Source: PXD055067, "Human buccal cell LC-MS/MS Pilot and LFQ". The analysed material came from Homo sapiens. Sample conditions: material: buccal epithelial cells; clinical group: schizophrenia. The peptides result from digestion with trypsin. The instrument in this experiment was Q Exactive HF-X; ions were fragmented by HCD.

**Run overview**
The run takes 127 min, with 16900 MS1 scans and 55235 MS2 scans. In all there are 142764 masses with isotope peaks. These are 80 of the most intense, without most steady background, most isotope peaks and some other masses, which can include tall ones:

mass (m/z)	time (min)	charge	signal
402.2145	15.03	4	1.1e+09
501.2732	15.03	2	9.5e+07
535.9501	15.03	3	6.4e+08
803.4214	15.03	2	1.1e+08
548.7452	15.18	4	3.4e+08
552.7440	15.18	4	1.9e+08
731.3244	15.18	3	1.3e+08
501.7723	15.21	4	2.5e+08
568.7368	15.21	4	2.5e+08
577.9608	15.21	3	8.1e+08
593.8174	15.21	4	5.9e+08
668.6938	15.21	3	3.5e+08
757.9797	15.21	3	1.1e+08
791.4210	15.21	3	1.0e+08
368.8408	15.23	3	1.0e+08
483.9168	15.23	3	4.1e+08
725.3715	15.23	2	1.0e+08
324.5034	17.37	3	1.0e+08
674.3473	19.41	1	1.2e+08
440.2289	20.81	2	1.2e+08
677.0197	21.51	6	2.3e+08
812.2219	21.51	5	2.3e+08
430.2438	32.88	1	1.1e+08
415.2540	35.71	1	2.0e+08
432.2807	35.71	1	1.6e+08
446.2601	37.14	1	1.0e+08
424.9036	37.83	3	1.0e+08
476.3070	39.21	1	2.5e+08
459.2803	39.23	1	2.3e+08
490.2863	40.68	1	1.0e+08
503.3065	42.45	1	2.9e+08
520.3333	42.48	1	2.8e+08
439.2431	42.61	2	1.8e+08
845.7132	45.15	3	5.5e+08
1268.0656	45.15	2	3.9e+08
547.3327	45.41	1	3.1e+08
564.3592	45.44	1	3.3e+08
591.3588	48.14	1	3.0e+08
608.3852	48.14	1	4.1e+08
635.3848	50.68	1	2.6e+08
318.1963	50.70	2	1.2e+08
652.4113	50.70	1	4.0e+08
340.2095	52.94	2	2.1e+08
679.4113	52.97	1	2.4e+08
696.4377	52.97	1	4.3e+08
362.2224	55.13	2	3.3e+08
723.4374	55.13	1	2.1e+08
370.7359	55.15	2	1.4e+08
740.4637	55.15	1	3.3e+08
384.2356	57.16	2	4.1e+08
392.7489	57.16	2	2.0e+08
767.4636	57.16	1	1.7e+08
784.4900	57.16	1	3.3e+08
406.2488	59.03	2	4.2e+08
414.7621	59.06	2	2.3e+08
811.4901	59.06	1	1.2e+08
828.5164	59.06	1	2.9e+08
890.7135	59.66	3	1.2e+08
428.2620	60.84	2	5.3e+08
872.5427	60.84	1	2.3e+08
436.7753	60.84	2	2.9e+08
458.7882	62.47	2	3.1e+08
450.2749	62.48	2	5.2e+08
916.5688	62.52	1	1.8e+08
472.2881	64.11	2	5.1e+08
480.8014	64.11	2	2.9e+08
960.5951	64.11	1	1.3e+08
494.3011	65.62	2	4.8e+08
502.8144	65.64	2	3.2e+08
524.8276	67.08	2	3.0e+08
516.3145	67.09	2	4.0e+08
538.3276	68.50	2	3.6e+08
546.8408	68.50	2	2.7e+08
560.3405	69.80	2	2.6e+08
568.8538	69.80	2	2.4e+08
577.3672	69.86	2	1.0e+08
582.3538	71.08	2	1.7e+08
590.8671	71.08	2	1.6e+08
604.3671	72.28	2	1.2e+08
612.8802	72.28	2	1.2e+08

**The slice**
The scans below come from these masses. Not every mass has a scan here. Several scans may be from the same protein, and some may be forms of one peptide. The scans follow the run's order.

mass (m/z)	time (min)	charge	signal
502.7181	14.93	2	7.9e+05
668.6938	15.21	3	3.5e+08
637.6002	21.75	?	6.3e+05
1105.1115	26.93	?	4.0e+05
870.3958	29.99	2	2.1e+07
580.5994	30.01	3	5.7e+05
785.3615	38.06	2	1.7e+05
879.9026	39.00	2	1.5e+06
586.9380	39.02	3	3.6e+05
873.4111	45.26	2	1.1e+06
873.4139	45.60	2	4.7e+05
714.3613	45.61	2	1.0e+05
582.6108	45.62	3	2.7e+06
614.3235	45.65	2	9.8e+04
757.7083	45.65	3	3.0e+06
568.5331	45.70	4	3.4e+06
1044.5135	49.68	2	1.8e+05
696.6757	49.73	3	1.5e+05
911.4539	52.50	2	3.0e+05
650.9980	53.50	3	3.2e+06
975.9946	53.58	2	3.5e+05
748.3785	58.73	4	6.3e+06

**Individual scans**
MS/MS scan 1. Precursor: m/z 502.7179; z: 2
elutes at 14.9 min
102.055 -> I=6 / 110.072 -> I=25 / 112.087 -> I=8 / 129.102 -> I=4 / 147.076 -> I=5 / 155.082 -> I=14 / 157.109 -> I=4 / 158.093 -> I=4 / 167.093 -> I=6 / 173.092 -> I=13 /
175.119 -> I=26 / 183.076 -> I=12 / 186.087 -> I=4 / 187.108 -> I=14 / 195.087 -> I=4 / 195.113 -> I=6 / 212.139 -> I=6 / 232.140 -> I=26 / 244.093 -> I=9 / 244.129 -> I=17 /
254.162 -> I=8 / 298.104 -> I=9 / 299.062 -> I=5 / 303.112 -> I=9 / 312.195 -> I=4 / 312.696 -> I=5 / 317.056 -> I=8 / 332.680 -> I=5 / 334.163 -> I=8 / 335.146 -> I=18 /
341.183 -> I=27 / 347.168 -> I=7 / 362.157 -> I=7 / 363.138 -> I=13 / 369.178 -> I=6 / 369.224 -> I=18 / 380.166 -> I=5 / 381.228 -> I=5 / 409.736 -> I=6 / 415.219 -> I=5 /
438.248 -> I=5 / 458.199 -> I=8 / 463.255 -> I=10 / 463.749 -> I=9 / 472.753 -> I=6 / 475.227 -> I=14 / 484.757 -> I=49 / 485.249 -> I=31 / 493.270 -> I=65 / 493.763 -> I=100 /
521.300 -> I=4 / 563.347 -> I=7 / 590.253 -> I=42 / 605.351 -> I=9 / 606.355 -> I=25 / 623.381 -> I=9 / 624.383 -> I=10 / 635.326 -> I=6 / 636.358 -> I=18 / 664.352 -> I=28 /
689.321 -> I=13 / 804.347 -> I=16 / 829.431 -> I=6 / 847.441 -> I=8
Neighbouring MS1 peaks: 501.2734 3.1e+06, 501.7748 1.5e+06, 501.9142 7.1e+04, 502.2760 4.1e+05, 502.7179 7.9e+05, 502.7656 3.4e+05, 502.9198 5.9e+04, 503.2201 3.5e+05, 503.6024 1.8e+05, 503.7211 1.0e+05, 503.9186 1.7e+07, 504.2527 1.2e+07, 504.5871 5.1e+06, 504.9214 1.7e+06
Fragment ions: {"y5": 590.25, "y1": 175.12, "y2": 232.14, "y7": 804.35, "y4": 475.23, "a2": 173.09, "y6": 689.32, "b2-H2O": 183.08, "b3-H2O": 298.10, "y4-NH3": 458.20, "imm. R-NH3": 112.09, "y3": 347.17, "a1": 102.06, "y1-H2O": 157.11, "y1-NH3": 158.09}
Sequence: EADVDQDGR, probability 0.99

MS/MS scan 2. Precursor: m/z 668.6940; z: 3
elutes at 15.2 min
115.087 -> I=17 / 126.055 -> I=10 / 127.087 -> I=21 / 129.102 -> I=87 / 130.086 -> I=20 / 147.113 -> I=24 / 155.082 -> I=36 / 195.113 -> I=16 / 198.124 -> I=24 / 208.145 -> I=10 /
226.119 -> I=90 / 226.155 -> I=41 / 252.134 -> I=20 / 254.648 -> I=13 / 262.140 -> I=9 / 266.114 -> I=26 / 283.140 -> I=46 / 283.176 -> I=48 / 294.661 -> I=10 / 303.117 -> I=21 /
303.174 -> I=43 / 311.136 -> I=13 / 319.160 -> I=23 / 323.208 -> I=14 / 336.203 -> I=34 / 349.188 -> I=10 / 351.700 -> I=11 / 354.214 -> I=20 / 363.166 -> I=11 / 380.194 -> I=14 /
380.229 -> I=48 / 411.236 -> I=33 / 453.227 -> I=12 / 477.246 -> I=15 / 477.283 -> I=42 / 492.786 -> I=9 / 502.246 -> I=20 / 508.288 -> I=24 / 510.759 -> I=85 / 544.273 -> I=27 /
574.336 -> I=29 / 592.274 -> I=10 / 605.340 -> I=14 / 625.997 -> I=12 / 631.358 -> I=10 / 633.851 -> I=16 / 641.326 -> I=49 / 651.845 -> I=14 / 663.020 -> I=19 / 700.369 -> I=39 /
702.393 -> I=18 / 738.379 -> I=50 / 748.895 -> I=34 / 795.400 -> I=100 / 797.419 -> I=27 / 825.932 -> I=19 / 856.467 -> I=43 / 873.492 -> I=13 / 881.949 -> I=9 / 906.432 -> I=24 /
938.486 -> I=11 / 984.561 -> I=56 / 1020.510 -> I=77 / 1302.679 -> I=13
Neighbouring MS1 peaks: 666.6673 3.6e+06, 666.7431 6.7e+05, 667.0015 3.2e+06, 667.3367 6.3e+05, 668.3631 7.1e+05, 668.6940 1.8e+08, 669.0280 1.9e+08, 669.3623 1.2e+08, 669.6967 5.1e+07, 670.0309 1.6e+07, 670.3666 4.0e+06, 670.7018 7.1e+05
Fragment ions: none
Sequence: unassigned

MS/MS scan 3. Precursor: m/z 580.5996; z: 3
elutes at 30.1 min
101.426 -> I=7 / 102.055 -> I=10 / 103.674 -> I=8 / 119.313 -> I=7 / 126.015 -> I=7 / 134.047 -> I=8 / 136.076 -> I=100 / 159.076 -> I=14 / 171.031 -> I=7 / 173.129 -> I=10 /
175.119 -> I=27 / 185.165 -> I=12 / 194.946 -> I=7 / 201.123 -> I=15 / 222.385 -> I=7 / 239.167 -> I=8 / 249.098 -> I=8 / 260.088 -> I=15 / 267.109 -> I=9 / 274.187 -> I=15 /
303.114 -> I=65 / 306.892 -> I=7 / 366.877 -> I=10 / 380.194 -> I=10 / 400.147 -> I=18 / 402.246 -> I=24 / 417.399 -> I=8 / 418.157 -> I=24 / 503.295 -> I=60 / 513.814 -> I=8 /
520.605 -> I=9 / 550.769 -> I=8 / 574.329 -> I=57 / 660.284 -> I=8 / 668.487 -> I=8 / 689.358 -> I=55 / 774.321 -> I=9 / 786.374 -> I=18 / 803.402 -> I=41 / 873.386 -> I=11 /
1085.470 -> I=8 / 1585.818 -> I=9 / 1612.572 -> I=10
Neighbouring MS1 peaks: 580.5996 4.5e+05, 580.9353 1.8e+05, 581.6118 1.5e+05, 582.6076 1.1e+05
Fragment ions: {"imm. Y": 136.08, "y4": 503.30, "y5": 574.33, "y6": 689.36, "y7": 803.40, "y1": 175.12, "y3": 402.25, "b5": 418.16, "y7-NH3": 786.37, "b5-H2O": 400.15, "y2": 274.19, "int. SGD": 260.09, "b2": 159.08, "imm. E": 102.06, "b8": 774.32, "b7": 660.28}
Sequence: TGSGDIENYNDATQVR, probability 0.99

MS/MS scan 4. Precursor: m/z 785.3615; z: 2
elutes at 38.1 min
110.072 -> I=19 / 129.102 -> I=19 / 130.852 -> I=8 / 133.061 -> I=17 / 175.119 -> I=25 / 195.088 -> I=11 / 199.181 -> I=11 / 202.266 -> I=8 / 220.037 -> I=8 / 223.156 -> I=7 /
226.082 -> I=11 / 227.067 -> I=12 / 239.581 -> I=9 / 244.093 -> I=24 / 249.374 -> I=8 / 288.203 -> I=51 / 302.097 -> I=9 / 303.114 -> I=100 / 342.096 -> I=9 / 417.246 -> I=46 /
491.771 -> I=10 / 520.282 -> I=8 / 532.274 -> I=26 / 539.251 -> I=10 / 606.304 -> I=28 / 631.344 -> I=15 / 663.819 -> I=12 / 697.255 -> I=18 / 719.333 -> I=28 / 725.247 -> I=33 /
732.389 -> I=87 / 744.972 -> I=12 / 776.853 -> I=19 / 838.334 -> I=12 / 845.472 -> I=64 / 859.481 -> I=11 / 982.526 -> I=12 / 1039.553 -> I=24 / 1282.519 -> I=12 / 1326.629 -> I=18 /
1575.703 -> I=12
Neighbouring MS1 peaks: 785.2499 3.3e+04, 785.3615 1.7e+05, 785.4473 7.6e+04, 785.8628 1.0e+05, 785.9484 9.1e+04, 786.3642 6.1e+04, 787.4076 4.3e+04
Fragment ions: {"y6": 732.39, "y7": 845.47, "y2": 288.20, "y3": 417.25, "b7": 725.25, "y13-NH3++": 719.33, "y11++": 606.30, "y4": 532.27, "y1": 175.12, "y9": 1039.55, "b2": 244.09, "imm. H": 110.07, "prec-NH3++": 776.85, "a7": 697.26, "y12": 1326.63, "y5": 631.34, "y12++": 663.82, "b2-NH3": 227.07, "b8": 838.33, "y8": 982.53, "b12": 1282.52, "b2-H2O": 226.08, "int. GH": 195.09, "y8++": 491.77, "b3-NH3": 342.10, "y9++": 520.28}
Sequence: DQDGDGHITVDELR, probability 0.99

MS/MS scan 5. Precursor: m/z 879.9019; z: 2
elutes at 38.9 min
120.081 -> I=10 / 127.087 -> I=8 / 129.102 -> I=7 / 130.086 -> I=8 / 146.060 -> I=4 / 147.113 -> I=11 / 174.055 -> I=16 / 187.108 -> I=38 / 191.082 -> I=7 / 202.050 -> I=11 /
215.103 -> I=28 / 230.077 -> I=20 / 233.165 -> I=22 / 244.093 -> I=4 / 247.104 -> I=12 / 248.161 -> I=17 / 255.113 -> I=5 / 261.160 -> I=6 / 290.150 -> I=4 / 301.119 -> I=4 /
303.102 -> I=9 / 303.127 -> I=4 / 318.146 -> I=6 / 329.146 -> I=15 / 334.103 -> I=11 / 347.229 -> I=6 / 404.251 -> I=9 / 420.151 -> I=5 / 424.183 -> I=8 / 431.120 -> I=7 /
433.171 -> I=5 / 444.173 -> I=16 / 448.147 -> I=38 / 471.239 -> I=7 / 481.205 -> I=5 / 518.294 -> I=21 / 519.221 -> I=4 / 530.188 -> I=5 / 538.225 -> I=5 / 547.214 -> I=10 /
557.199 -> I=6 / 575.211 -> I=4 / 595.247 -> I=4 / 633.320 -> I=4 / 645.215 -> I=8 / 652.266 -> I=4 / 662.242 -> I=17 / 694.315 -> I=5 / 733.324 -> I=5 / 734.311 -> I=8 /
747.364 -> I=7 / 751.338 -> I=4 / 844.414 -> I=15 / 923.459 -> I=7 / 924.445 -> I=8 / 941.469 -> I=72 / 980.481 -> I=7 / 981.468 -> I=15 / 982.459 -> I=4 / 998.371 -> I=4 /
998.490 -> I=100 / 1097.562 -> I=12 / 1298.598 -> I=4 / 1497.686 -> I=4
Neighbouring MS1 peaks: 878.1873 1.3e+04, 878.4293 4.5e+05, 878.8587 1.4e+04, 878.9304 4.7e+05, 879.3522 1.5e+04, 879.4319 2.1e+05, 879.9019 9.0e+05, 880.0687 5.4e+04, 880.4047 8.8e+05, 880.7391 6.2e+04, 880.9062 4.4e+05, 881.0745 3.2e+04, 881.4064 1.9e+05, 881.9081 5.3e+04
Fragment ions: {"y10": 998.49, "y9": 941.47, "a2": 187.11, "int. NDW(+31.99)": 448.15, "b2": 215.10, "y5": 518.29, "int. ND": 230.08, "y2": 248.16, "b5": 662.24, "b4": 444.17, "y8": 844.41, "y10-NH3": 981.47, "b3": 329.15, "y11": 1097.56, "int. DW(+31.99)": 334.10, "y1": 147.11, "int. VNDW(+31.99)": 547.21, "y4": 404.25, "b5-NH3": 645.22, "y1-NH3": 130.09, "int. PPND": 424.18, "y9-NH3": 924.45, "y9++": 471.24, "y1-H2O": 129.10, "y9-H2O": 923.46, "y10-H2O": 980.48, "y7": 747.36, "y3": 347.23, "int. W(+31.99)V": 318.15, "int. DW(+31.99)V": 433.17, "int. PPNDN": 538.23, "y12-NH3": 1298.60, "int. PPNDNG": 595.25, "int. W(+31.99)V-CO": 290.15, "y6": 633.32}
Sequence: DVNDW(+31.99)VGPPNDNGVTK, probability 0.90

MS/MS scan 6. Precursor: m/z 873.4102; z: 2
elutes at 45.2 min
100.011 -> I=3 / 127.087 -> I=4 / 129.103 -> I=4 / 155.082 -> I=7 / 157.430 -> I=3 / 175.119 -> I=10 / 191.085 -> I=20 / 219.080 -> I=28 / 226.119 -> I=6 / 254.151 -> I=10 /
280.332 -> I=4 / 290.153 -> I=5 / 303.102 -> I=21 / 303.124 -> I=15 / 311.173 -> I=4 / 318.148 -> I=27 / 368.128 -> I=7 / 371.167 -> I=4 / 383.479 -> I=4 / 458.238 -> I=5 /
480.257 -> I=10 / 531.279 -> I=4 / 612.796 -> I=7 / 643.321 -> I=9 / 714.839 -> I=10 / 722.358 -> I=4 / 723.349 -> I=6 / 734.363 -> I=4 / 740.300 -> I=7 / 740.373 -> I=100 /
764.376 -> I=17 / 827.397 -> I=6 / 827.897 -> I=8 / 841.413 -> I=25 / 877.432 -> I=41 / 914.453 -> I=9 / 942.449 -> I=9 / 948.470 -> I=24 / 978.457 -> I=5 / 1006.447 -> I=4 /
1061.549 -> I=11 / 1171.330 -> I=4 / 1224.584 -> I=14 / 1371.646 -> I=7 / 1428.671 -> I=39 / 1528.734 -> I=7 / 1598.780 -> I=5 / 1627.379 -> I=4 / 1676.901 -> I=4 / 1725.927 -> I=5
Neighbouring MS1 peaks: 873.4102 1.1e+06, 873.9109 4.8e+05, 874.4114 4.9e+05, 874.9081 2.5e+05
Fragment ions: {"y6": 740.37, "y7": 877.43, "y12": 1428.67, "b2": 219.08, "b3": 318.15, "prec-CH4SO++": 841.41, "y8": 948.47, "a2": 191.09, "y13++": 764.38, "y10": 1224.58, "y9": 1061.55, "y12++": 714.84, "y1": 175.12, "b3-CH4SO": 254.15, "y4": 480.26, "b9-CH4SO": 942.45, "y5": 643.32, "y11": 1371.65, "int. GFM(+31.99)": 368.13, "b2-CH4SO": 155.08, "y10++": 612.80, "y6-NH3": 723.35, "y14": 1598.78, "a9": 978.46, "b5-CH4SO": 458.24, "a3": 290.15, "b9": 1006.45, "b4-CH4SO": 311.17, "y6-H2O": 722.36, "y9++": 531.28}
Sequence: M(+15.99)AVGFM(+31.99)LAHPYGFTR, probability 0.90

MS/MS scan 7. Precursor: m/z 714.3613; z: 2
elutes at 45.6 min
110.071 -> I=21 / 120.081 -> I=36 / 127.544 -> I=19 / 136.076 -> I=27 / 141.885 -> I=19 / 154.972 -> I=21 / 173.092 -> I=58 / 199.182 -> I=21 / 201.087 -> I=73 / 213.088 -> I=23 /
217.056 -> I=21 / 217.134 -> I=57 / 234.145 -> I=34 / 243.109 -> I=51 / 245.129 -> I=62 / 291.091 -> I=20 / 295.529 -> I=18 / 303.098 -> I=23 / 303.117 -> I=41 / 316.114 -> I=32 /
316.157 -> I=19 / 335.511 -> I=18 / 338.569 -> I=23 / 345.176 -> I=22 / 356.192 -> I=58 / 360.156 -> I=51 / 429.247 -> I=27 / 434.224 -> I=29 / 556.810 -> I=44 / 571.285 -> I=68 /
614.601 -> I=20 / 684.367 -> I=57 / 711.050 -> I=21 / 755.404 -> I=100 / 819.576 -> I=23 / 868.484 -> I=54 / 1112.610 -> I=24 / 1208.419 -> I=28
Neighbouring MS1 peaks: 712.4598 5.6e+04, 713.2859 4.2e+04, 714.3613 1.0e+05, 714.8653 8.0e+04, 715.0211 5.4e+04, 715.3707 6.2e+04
Fragment ions: {"y7": 755.40, "b2": 201.09, "y5": 571.29, "int. PF": 245.13, "a2": 173.09, "int. PF-CO": 217.13, "y6": 684.37, "y8": 868.48, "int. DPF": 360.16, "y10++": 556.81, "imm. F": 120.08, "y2": 234.15, "b3": 316.11, "y4": 434.22, "int. PFIA": 429.25, "y10": 1112.61, "int. DP": 213.09, "y3-H2O": 345.18, "imm. H": 110.07}
Sequence: AEDPFIAIHAESK, probability 0.99

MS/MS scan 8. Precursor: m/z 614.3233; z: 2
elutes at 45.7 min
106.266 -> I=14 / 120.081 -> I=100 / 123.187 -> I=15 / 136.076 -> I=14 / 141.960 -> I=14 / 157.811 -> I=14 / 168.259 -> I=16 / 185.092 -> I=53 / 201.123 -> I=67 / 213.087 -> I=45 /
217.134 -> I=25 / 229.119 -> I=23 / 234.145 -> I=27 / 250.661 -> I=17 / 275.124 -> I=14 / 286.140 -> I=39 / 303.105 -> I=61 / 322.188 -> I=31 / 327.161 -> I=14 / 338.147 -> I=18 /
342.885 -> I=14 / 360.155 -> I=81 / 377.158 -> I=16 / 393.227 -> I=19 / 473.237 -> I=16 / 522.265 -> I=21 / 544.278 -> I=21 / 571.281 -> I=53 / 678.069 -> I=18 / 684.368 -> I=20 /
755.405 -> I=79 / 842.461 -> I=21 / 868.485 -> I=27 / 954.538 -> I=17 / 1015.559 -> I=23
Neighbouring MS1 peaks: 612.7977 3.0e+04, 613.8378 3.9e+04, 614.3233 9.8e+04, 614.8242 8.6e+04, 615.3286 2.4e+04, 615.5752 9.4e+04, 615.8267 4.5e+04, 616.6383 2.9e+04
Against scan 7, this peptide measures about 200.08 Da lighter. The peaks in common include that scan's y2, y5, y6, y7 and y8.
Fragment ions: {"imm. F": 120.08, "b3": 360.16, "y7": 755.41, "a2": 185.09, "y5": 571.28, "b2": 213.09, "int. AIH": 322.19, "y2": 234.15, "y8": 868.49, "y9": 1015.56, "b5": 544.28, "y6": 684.37, "int. AIHA": 393.23, "int. HAE": 338.15, "b4": 473.24}
Sequence: DPFIAIHAESK, probability 0.99

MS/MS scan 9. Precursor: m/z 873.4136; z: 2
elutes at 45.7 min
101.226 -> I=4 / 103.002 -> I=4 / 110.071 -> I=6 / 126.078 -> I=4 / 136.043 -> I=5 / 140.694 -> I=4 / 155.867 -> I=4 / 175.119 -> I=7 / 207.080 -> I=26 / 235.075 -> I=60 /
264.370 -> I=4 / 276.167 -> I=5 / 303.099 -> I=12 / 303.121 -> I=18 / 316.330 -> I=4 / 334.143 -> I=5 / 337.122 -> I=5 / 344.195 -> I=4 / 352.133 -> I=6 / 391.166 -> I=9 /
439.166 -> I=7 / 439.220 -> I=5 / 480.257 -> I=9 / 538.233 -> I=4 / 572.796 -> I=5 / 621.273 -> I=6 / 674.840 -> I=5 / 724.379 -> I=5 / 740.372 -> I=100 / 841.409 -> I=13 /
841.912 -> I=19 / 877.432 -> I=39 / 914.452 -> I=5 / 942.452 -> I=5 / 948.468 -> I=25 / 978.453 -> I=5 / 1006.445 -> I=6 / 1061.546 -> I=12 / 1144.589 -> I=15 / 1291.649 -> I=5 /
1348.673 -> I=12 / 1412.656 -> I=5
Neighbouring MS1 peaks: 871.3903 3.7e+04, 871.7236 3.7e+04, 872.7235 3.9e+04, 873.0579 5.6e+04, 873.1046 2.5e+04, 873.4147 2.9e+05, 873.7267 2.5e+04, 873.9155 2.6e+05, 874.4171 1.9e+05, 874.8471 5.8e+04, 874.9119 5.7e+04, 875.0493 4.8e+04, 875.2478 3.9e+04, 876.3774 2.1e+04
Same precursor as scan 6. A modification may sit on another residue here, which would move the fragments between the two sites. Recurring here: that scan's b9, y1, y4, y6, y7, y8 and y9.
Fragment ions: {"y6": 740.37, "b2": 235.08, "y7": 877.43, "a2": 207.08, "y8": 948.47, "prec-CH4SO++ 13C": 841.91, "y10-CH4SO": 1144.59, "prec-CH4SO++": 841.41, "y9": 1061.55, "y12-CH4SO": 1348.67, "b4": 391.17, "y4": 480.26, "y1": 175.12, "int. GFM(+15.99)": 352.13, "b9": 1006.45, "imm. H": 110.07, "b6-CH4SO": 621.27, "a9": 978.45, "y7++": 439.22, "y2": 276.17, "b9-CH4SO": 942.45, "a1": 136.04, "b3": 334.14, "b5": 538.23}
Sequence: M(+31.99)AVGFM(+15.99)LAHPYGFTR, probability 0.90

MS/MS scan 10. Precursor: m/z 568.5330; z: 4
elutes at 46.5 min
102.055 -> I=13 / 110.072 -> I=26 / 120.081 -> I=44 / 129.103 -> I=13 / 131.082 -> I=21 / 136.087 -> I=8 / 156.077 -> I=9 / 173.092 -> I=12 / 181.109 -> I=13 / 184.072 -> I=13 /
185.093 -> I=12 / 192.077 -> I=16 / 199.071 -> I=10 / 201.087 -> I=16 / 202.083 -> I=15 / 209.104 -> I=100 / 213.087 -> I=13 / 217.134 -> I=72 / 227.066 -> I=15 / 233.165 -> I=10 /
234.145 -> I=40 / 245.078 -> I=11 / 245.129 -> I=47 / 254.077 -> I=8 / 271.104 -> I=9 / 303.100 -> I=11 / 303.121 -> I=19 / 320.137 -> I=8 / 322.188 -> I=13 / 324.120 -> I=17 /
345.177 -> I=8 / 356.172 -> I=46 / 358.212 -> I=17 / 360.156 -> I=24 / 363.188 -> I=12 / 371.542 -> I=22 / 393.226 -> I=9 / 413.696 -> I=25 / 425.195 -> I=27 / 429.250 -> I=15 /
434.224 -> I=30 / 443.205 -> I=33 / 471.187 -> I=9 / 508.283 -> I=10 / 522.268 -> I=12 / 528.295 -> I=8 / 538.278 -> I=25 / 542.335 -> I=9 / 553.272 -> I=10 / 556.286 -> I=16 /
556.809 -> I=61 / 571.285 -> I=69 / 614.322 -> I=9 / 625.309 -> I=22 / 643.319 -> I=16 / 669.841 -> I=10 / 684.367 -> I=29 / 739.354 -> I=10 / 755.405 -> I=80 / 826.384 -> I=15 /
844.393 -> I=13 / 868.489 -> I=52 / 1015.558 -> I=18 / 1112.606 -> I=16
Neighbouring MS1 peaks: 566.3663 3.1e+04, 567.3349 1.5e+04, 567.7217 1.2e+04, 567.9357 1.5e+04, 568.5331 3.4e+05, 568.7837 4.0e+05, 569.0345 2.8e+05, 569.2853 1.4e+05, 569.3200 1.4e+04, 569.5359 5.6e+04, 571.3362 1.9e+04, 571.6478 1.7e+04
Relative to scan 7, the neutral mass is about 843.39 Da heavier. Shared peaks include scan 7's y2, y4, y5, y6, y7, y8, y10 and y10++.
Fragment ions: {"b2": 209.10, "y7": 755.41, "int. PF-CO": 217.13, "y5": 571.29, "y10++": 556.81, "y8": 868.49, "int. PF": 245.13, "b3": 356.17, "imm. F": 120.08, "y2": 234.15, "b4": 443.21, "y4": 434.22, "y6": 684.37, "b4-H2O": 425.20, "imm. H": 110.07, "b8-H2O++": 413.70, "b5-H2O": 538.28, "int. DPF": 360.16, "y10+++": 371.54, "b6-H2O": 625.31, "y9": 1015.56, "int. PFI": 358.21, "b6": 643.32, "int. AE": 201.09, "y10": 1112.61, "b5": 556.29, "int. SN": 202.08, "int. ED-H2O": 227.07, "int. PFIA": 429.25, "b8-H2O": 826.38, "b8": 844.39, "imm. E": 102.06, "a2": 181.11, "int. SN-H2O": 184.07, "int. DP": 213.09, "int. AIH": 322.19, "y1-H2O": 129.10, "y3-H2O++": 173.09, "int. DP-CO": 185.09, "y3": 363.19, "int. ED": 245.08, "b7-H2O": 739.35, "y12-H2O++": 669.84, "y9++": 508.28, "y5-H2O": 553.27, "int. AIHA": 393.23, "int. PFIAI": 542.34, "y11++": 614.32, "y3-H2O": 345.18, "a5": 528.30}
Sequence: AHFSISNSAEDPFIAIHAESK, probability 0.99

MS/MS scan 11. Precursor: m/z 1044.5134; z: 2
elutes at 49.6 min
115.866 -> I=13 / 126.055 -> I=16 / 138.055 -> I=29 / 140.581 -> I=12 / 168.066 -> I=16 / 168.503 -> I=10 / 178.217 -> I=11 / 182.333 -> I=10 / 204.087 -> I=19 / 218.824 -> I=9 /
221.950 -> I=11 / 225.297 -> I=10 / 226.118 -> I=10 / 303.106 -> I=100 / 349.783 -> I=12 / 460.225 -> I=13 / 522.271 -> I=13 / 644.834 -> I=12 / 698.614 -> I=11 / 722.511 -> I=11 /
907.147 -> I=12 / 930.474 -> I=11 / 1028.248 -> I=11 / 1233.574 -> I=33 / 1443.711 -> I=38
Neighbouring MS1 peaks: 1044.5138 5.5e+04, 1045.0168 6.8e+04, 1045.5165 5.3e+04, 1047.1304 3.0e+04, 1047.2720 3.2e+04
Fragment ions: {"y12": 1443.71, "y10": 1233.57, "b5": 460.23, "y4": 522.27, "b3-CH4SO": 226.12}
Sequence: AM(+15.99)AGLGQPLPQEELDAM(+31.99)IR, probability 0.35

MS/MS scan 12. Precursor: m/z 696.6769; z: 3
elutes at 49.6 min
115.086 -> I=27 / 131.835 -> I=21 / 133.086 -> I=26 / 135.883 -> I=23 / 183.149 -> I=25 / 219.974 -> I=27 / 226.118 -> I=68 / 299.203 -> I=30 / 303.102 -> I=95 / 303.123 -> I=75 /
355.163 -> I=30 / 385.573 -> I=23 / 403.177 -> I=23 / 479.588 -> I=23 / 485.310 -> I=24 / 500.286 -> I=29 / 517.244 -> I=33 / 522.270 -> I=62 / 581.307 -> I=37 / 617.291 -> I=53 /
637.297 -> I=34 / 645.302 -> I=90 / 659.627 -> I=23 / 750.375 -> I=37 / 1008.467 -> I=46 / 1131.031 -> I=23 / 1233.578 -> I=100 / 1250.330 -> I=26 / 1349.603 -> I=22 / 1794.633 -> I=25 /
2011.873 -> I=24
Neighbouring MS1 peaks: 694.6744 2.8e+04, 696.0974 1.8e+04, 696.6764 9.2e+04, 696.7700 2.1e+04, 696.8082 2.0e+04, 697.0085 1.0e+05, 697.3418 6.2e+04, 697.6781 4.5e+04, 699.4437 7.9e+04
Fragment ions: {"y10": 1233.58, "b7": 645.30, "y3++": 226.12, "y4": 522.27, "y10++": 617.29, "y8": 1008.47, "b7-CH4SO": 581.31, "y6": 750.38, "y5": 637.30, "b6": 517.24, "int. PQE": 355.16}
Sequence: AM(+15.99)AGLGQPLPQEELDAM(+31.99)IR, probability 0.35

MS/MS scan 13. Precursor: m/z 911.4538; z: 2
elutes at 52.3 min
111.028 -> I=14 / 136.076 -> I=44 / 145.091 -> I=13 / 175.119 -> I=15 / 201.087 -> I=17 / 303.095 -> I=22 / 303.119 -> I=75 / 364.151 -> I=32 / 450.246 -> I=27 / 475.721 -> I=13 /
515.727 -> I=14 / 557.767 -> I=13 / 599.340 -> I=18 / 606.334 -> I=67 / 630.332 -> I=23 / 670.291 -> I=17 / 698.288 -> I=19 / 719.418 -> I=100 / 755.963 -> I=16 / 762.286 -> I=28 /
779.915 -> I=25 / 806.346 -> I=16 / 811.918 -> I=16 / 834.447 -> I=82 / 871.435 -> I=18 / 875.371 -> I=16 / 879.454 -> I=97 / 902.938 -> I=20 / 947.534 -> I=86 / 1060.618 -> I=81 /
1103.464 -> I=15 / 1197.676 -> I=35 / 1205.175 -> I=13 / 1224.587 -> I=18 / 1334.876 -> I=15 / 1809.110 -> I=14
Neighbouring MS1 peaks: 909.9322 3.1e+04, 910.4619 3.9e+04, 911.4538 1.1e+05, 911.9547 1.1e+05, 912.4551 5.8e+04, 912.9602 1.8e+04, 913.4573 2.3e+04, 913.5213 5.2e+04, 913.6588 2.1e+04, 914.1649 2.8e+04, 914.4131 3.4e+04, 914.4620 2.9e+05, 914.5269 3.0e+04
Fragment ions: {"y7": 719.42, "prec-CH4SO++": 879.45, "y9": 947.53, "y8": 834.45, "y10": 1060.62, "y6": 606.33, "imm. Y": 136.08, "y11": 1197.68, "b3": 364.15, "b6": 762.29, "y4": 450.25, "prec-NH3++": 902.94, "b6-CH4SO": 698.29, "y11++": 599.34, "b2": 201.09, "b7": 875.37, "y1": 175.12}
Sequence: AEYM(+15.99)NHLIDIGVAGFR, probability 0.99

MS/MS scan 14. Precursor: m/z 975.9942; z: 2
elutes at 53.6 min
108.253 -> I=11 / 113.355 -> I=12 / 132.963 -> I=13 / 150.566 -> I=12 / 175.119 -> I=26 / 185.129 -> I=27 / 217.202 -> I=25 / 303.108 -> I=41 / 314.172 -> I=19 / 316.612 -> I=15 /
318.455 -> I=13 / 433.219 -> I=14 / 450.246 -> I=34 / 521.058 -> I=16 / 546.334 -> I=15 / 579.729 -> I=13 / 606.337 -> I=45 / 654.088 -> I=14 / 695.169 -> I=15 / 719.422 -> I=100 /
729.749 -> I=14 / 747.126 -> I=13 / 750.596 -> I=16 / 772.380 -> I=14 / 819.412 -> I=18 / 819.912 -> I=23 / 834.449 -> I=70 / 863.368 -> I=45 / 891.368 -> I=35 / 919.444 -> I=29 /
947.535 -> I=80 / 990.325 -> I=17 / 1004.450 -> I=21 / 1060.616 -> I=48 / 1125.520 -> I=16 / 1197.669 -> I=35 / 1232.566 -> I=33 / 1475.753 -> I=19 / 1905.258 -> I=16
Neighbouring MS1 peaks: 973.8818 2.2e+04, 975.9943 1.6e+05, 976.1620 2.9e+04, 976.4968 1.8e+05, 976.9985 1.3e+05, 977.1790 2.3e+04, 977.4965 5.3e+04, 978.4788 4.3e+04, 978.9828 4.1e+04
Compared with scan 13, the neutral mass is about 129.08 Da heavier. The peaks in common include that scan's y1, y4, y6, y7, y8, y9, y10 and y11. Shifted by that mass: scan 13's b6 to 891.37 (b7 here), b7 to 1004.45 (b8 here).
Fragment ions: {"y7": 719.42, "y9": 947.54, "y8": 834.45, "y10": 1060.62, "a7": 863.37, "y6": 606.34, "b7": 891.37, "y11": 1197.67, "y4": 450.25, "b10": 1232.57, "y16++": 919.44, "b2": 185.13, "y1": 175.12, "y14++ 13C": 819.91, "b8": 1004.45, "b3": 314.17, "y14++": 819.41, "y4-NH3": 433.22}
Sequence: IAEYM(+31.99)NHLIDIGVAGFR, probability 0.90

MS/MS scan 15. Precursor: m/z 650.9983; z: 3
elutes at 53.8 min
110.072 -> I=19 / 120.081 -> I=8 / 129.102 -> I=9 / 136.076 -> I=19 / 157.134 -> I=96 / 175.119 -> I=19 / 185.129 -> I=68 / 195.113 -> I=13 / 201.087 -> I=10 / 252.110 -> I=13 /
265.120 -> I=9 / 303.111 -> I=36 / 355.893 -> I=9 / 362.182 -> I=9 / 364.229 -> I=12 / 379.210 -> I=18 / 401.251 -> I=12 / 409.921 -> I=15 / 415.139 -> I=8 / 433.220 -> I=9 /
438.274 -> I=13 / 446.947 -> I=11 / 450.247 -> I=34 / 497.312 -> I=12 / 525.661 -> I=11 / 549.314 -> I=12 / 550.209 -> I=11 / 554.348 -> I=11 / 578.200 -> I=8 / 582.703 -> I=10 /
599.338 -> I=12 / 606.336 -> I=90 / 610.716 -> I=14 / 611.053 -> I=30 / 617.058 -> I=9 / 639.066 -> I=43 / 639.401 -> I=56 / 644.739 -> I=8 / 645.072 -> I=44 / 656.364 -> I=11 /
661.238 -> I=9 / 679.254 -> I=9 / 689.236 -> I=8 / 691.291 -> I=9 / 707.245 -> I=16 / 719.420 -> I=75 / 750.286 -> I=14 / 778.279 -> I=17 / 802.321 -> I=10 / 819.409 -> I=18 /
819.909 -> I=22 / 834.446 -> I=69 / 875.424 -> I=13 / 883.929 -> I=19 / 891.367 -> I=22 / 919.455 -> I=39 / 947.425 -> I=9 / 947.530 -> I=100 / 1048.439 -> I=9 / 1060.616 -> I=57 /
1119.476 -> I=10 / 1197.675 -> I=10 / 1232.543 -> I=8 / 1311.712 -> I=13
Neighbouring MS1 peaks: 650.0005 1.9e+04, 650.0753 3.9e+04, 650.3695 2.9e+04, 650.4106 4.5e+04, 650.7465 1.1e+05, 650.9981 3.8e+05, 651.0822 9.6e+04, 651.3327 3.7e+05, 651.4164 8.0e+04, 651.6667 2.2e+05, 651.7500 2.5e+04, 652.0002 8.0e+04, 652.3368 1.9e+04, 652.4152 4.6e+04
The same neutral mass as scan 14, at another charge and at about the same time. Recurring here: that scan's y6, y7, y8, y9, y10, y11, y14++ and y16++.
Fragment ions: {"y9": 947.53, "a2": 157.13, "y6": 606.34, "y7": 719.42, "y8": 834.45, "b2": 185.13, "y10": 1060.62, "y16++": 919.46, "y4": 450.25, "y14++ 13C": 819.91, "b7": 891.37, "imm. Y": 136.08, "y15++": 883.93, "y1": 175.12, "imm. H": 110.07, "y3": 379.21, "y14++": 819.41, "y15-NH3++": 875.42, "int. NH": 252.11, "y12": 1311.71, "y5": 549.31, "y11++": 599.34, "y12++": 656.36, "y11": 1197.68, "int. AE": 201.09, "y4-NH3": 433.22, "y3-NH3": 362.18, "int. YM(+31.99)NH": 578.20, "imm. F": 120.08, "int. M(+31.99)NH": 415.14}
Sequence: IAEYM(+31.99)NHLIDIGVAGFR, probability 0.85

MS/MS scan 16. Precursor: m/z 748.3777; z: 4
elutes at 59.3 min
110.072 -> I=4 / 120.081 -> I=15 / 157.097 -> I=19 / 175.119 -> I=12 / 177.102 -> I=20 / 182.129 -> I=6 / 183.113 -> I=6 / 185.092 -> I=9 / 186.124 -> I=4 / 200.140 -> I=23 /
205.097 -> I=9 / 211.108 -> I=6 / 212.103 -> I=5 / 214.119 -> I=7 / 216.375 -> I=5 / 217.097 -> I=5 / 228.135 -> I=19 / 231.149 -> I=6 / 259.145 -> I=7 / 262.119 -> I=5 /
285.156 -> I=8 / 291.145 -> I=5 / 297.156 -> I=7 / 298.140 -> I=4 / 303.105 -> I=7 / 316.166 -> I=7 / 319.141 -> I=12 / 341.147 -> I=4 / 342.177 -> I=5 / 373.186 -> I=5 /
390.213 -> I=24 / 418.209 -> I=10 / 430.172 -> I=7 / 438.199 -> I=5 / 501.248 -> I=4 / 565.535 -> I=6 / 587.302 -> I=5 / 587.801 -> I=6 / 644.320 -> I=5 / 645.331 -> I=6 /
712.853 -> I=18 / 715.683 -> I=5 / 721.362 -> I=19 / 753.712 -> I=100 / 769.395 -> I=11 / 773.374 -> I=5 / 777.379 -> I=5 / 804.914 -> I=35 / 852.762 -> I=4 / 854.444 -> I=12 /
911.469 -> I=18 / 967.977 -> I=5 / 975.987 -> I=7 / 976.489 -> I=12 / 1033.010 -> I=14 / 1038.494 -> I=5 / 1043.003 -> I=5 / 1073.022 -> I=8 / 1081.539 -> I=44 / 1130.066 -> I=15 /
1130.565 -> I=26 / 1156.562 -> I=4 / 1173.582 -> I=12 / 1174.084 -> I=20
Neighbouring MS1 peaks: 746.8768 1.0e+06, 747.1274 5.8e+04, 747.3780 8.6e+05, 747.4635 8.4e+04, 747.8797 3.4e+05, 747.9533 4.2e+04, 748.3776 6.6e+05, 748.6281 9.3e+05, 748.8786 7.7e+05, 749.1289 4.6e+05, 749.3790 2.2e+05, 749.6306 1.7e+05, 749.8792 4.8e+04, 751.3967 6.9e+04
Fragment ions: {"y18+++": 753.71, "y17++": 1081.54, "y12++": 804.91, "y18++ 13C": 1130.57, "a5": 390.21, "int. VQ-CO": 200.14, "a2": 177.10, "int. GV": 157.10, "y17+++": 721.36, "int. VQ": 228.14, "y14++": 911.47, "y10++": 712.85, "y18++": 1130.07, "imm. F": 120.08, "y16++": 1033.01, "y1": 175.12, "b4": 319.14, "y15++ 13C": 976.49, "y13++": 854.44, "y11++": 769.40, "b5": 418.21, "b2": 205.10, "int. SP": 185.09, "int. GVQ": 285.16, "y17-NH3++": 1073.02, "int. NV": 214.12, "y15++": 975.99, "y8++ 13C": 587.80, "b7": 645.33, "int. PN": 212.10, "y5": 773.37, "int. GGVQ": 342.18, "a4": 291.15, "y9++": 644.32, "b3": 262.12, "int. PPNE": 438.20, "y8++": 587.30, "int. NV-CO": 186.12, "int. PNE": 341.15, "y8-NH3": 1156.56, "imm. H": 110.07}
Sequence: GFGGVQVSPPNENVAIHNPFRPWWER, probability 0.99

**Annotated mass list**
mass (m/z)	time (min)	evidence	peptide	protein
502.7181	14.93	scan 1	EADVDQDGR	CALML5, a contaminant
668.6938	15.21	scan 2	unknown	-
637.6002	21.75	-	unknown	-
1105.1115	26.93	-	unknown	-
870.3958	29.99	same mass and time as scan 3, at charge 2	TGSGDIENYNDATQVR	AMY1A (or a close relative)
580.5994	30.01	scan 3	TGSGDIENYNDATQVR	AMY1A (or a close relative)
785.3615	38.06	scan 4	DQDGDGHITVDELR	CALML5, a contaminant
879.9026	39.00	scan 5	DVNDW(+31.99)VGPPNDNGVTK	AMY1A
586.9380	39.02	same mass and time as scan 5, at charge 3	DVNDW(+31.99)VGPPNDNGVTK	AMY1A
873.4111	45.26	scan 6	M(+15.99)AVGFM(+31.99)LAHPYGFTR	AMY1A (or a close relative)
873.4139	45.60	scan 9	M(+31.99)AVGFM(+15.99)LAHPYGFTR	AMY1A (or a close relative)
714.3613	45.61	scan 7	AEDPFIAIHAESK	AMY1A (or a close relative)
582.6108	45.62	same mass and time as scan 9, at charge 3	M(+31.99)AVGFM(+15.99)LAHPYGFTR	AMY1A (or a close relative)
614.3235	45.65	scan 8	DPFIAIHAESK	AMY1A (or a close relative)
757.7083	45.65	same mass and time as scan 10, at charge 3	AHFSISNSAEDPFIAIHAESK	AMY1A (or a close relative)
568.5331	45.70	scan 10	AHFSISNSAEDPFIAIHAESK	AMY1A (or a close relative)
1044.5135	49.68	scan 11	AM(+15.99)AGLGQPLPQEELDAM(+31.99)IR (only a guess)	CALML5, a contaminant, if the peptide is right
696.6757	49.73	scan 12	AM(+15.99)AGLGQPLPQEELDAM(+31.99)IR (only a guess)	CALML5, a contaminant, if the peptide is right
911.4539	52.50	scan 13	AEYM(+15.99)NHLIDIGVAGFR	AMY1A (or a close relative)
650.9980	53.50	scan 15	IAEYM(+31.99)NHLIDIGVAGFR	AMY1A (or a close relative)
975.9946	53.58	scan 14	IAEYM(+31.99)NHLIDIGVAGFR	AMY1A (or a close relative)
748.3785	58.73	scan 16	GFGGVQVSPPNENVAIHNPFRPWWER	AMY1A (or a close relative)

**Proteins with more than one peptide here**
- Scans 1 and 4: 2 peptides of Calmodulin-like protein 5 (CALML5, Q9NZT1), a common contaminant. These scans cover residues 91-104 and 125-133 of its 146 residues. Scans 11 and 12 may belong here too.
- Scans 3, 5, 6, 7, 8, 9, 10, 13, 14, 15 and 16: 9 peptides of Alpha-amylase 1A (AMY1A, P0DUB6). These scans cover residues 51-76, 158-173, 194-210, 338-352, 368-383 and 490-510 of its 511 residues. 8 of the peptides could also come from a close relative.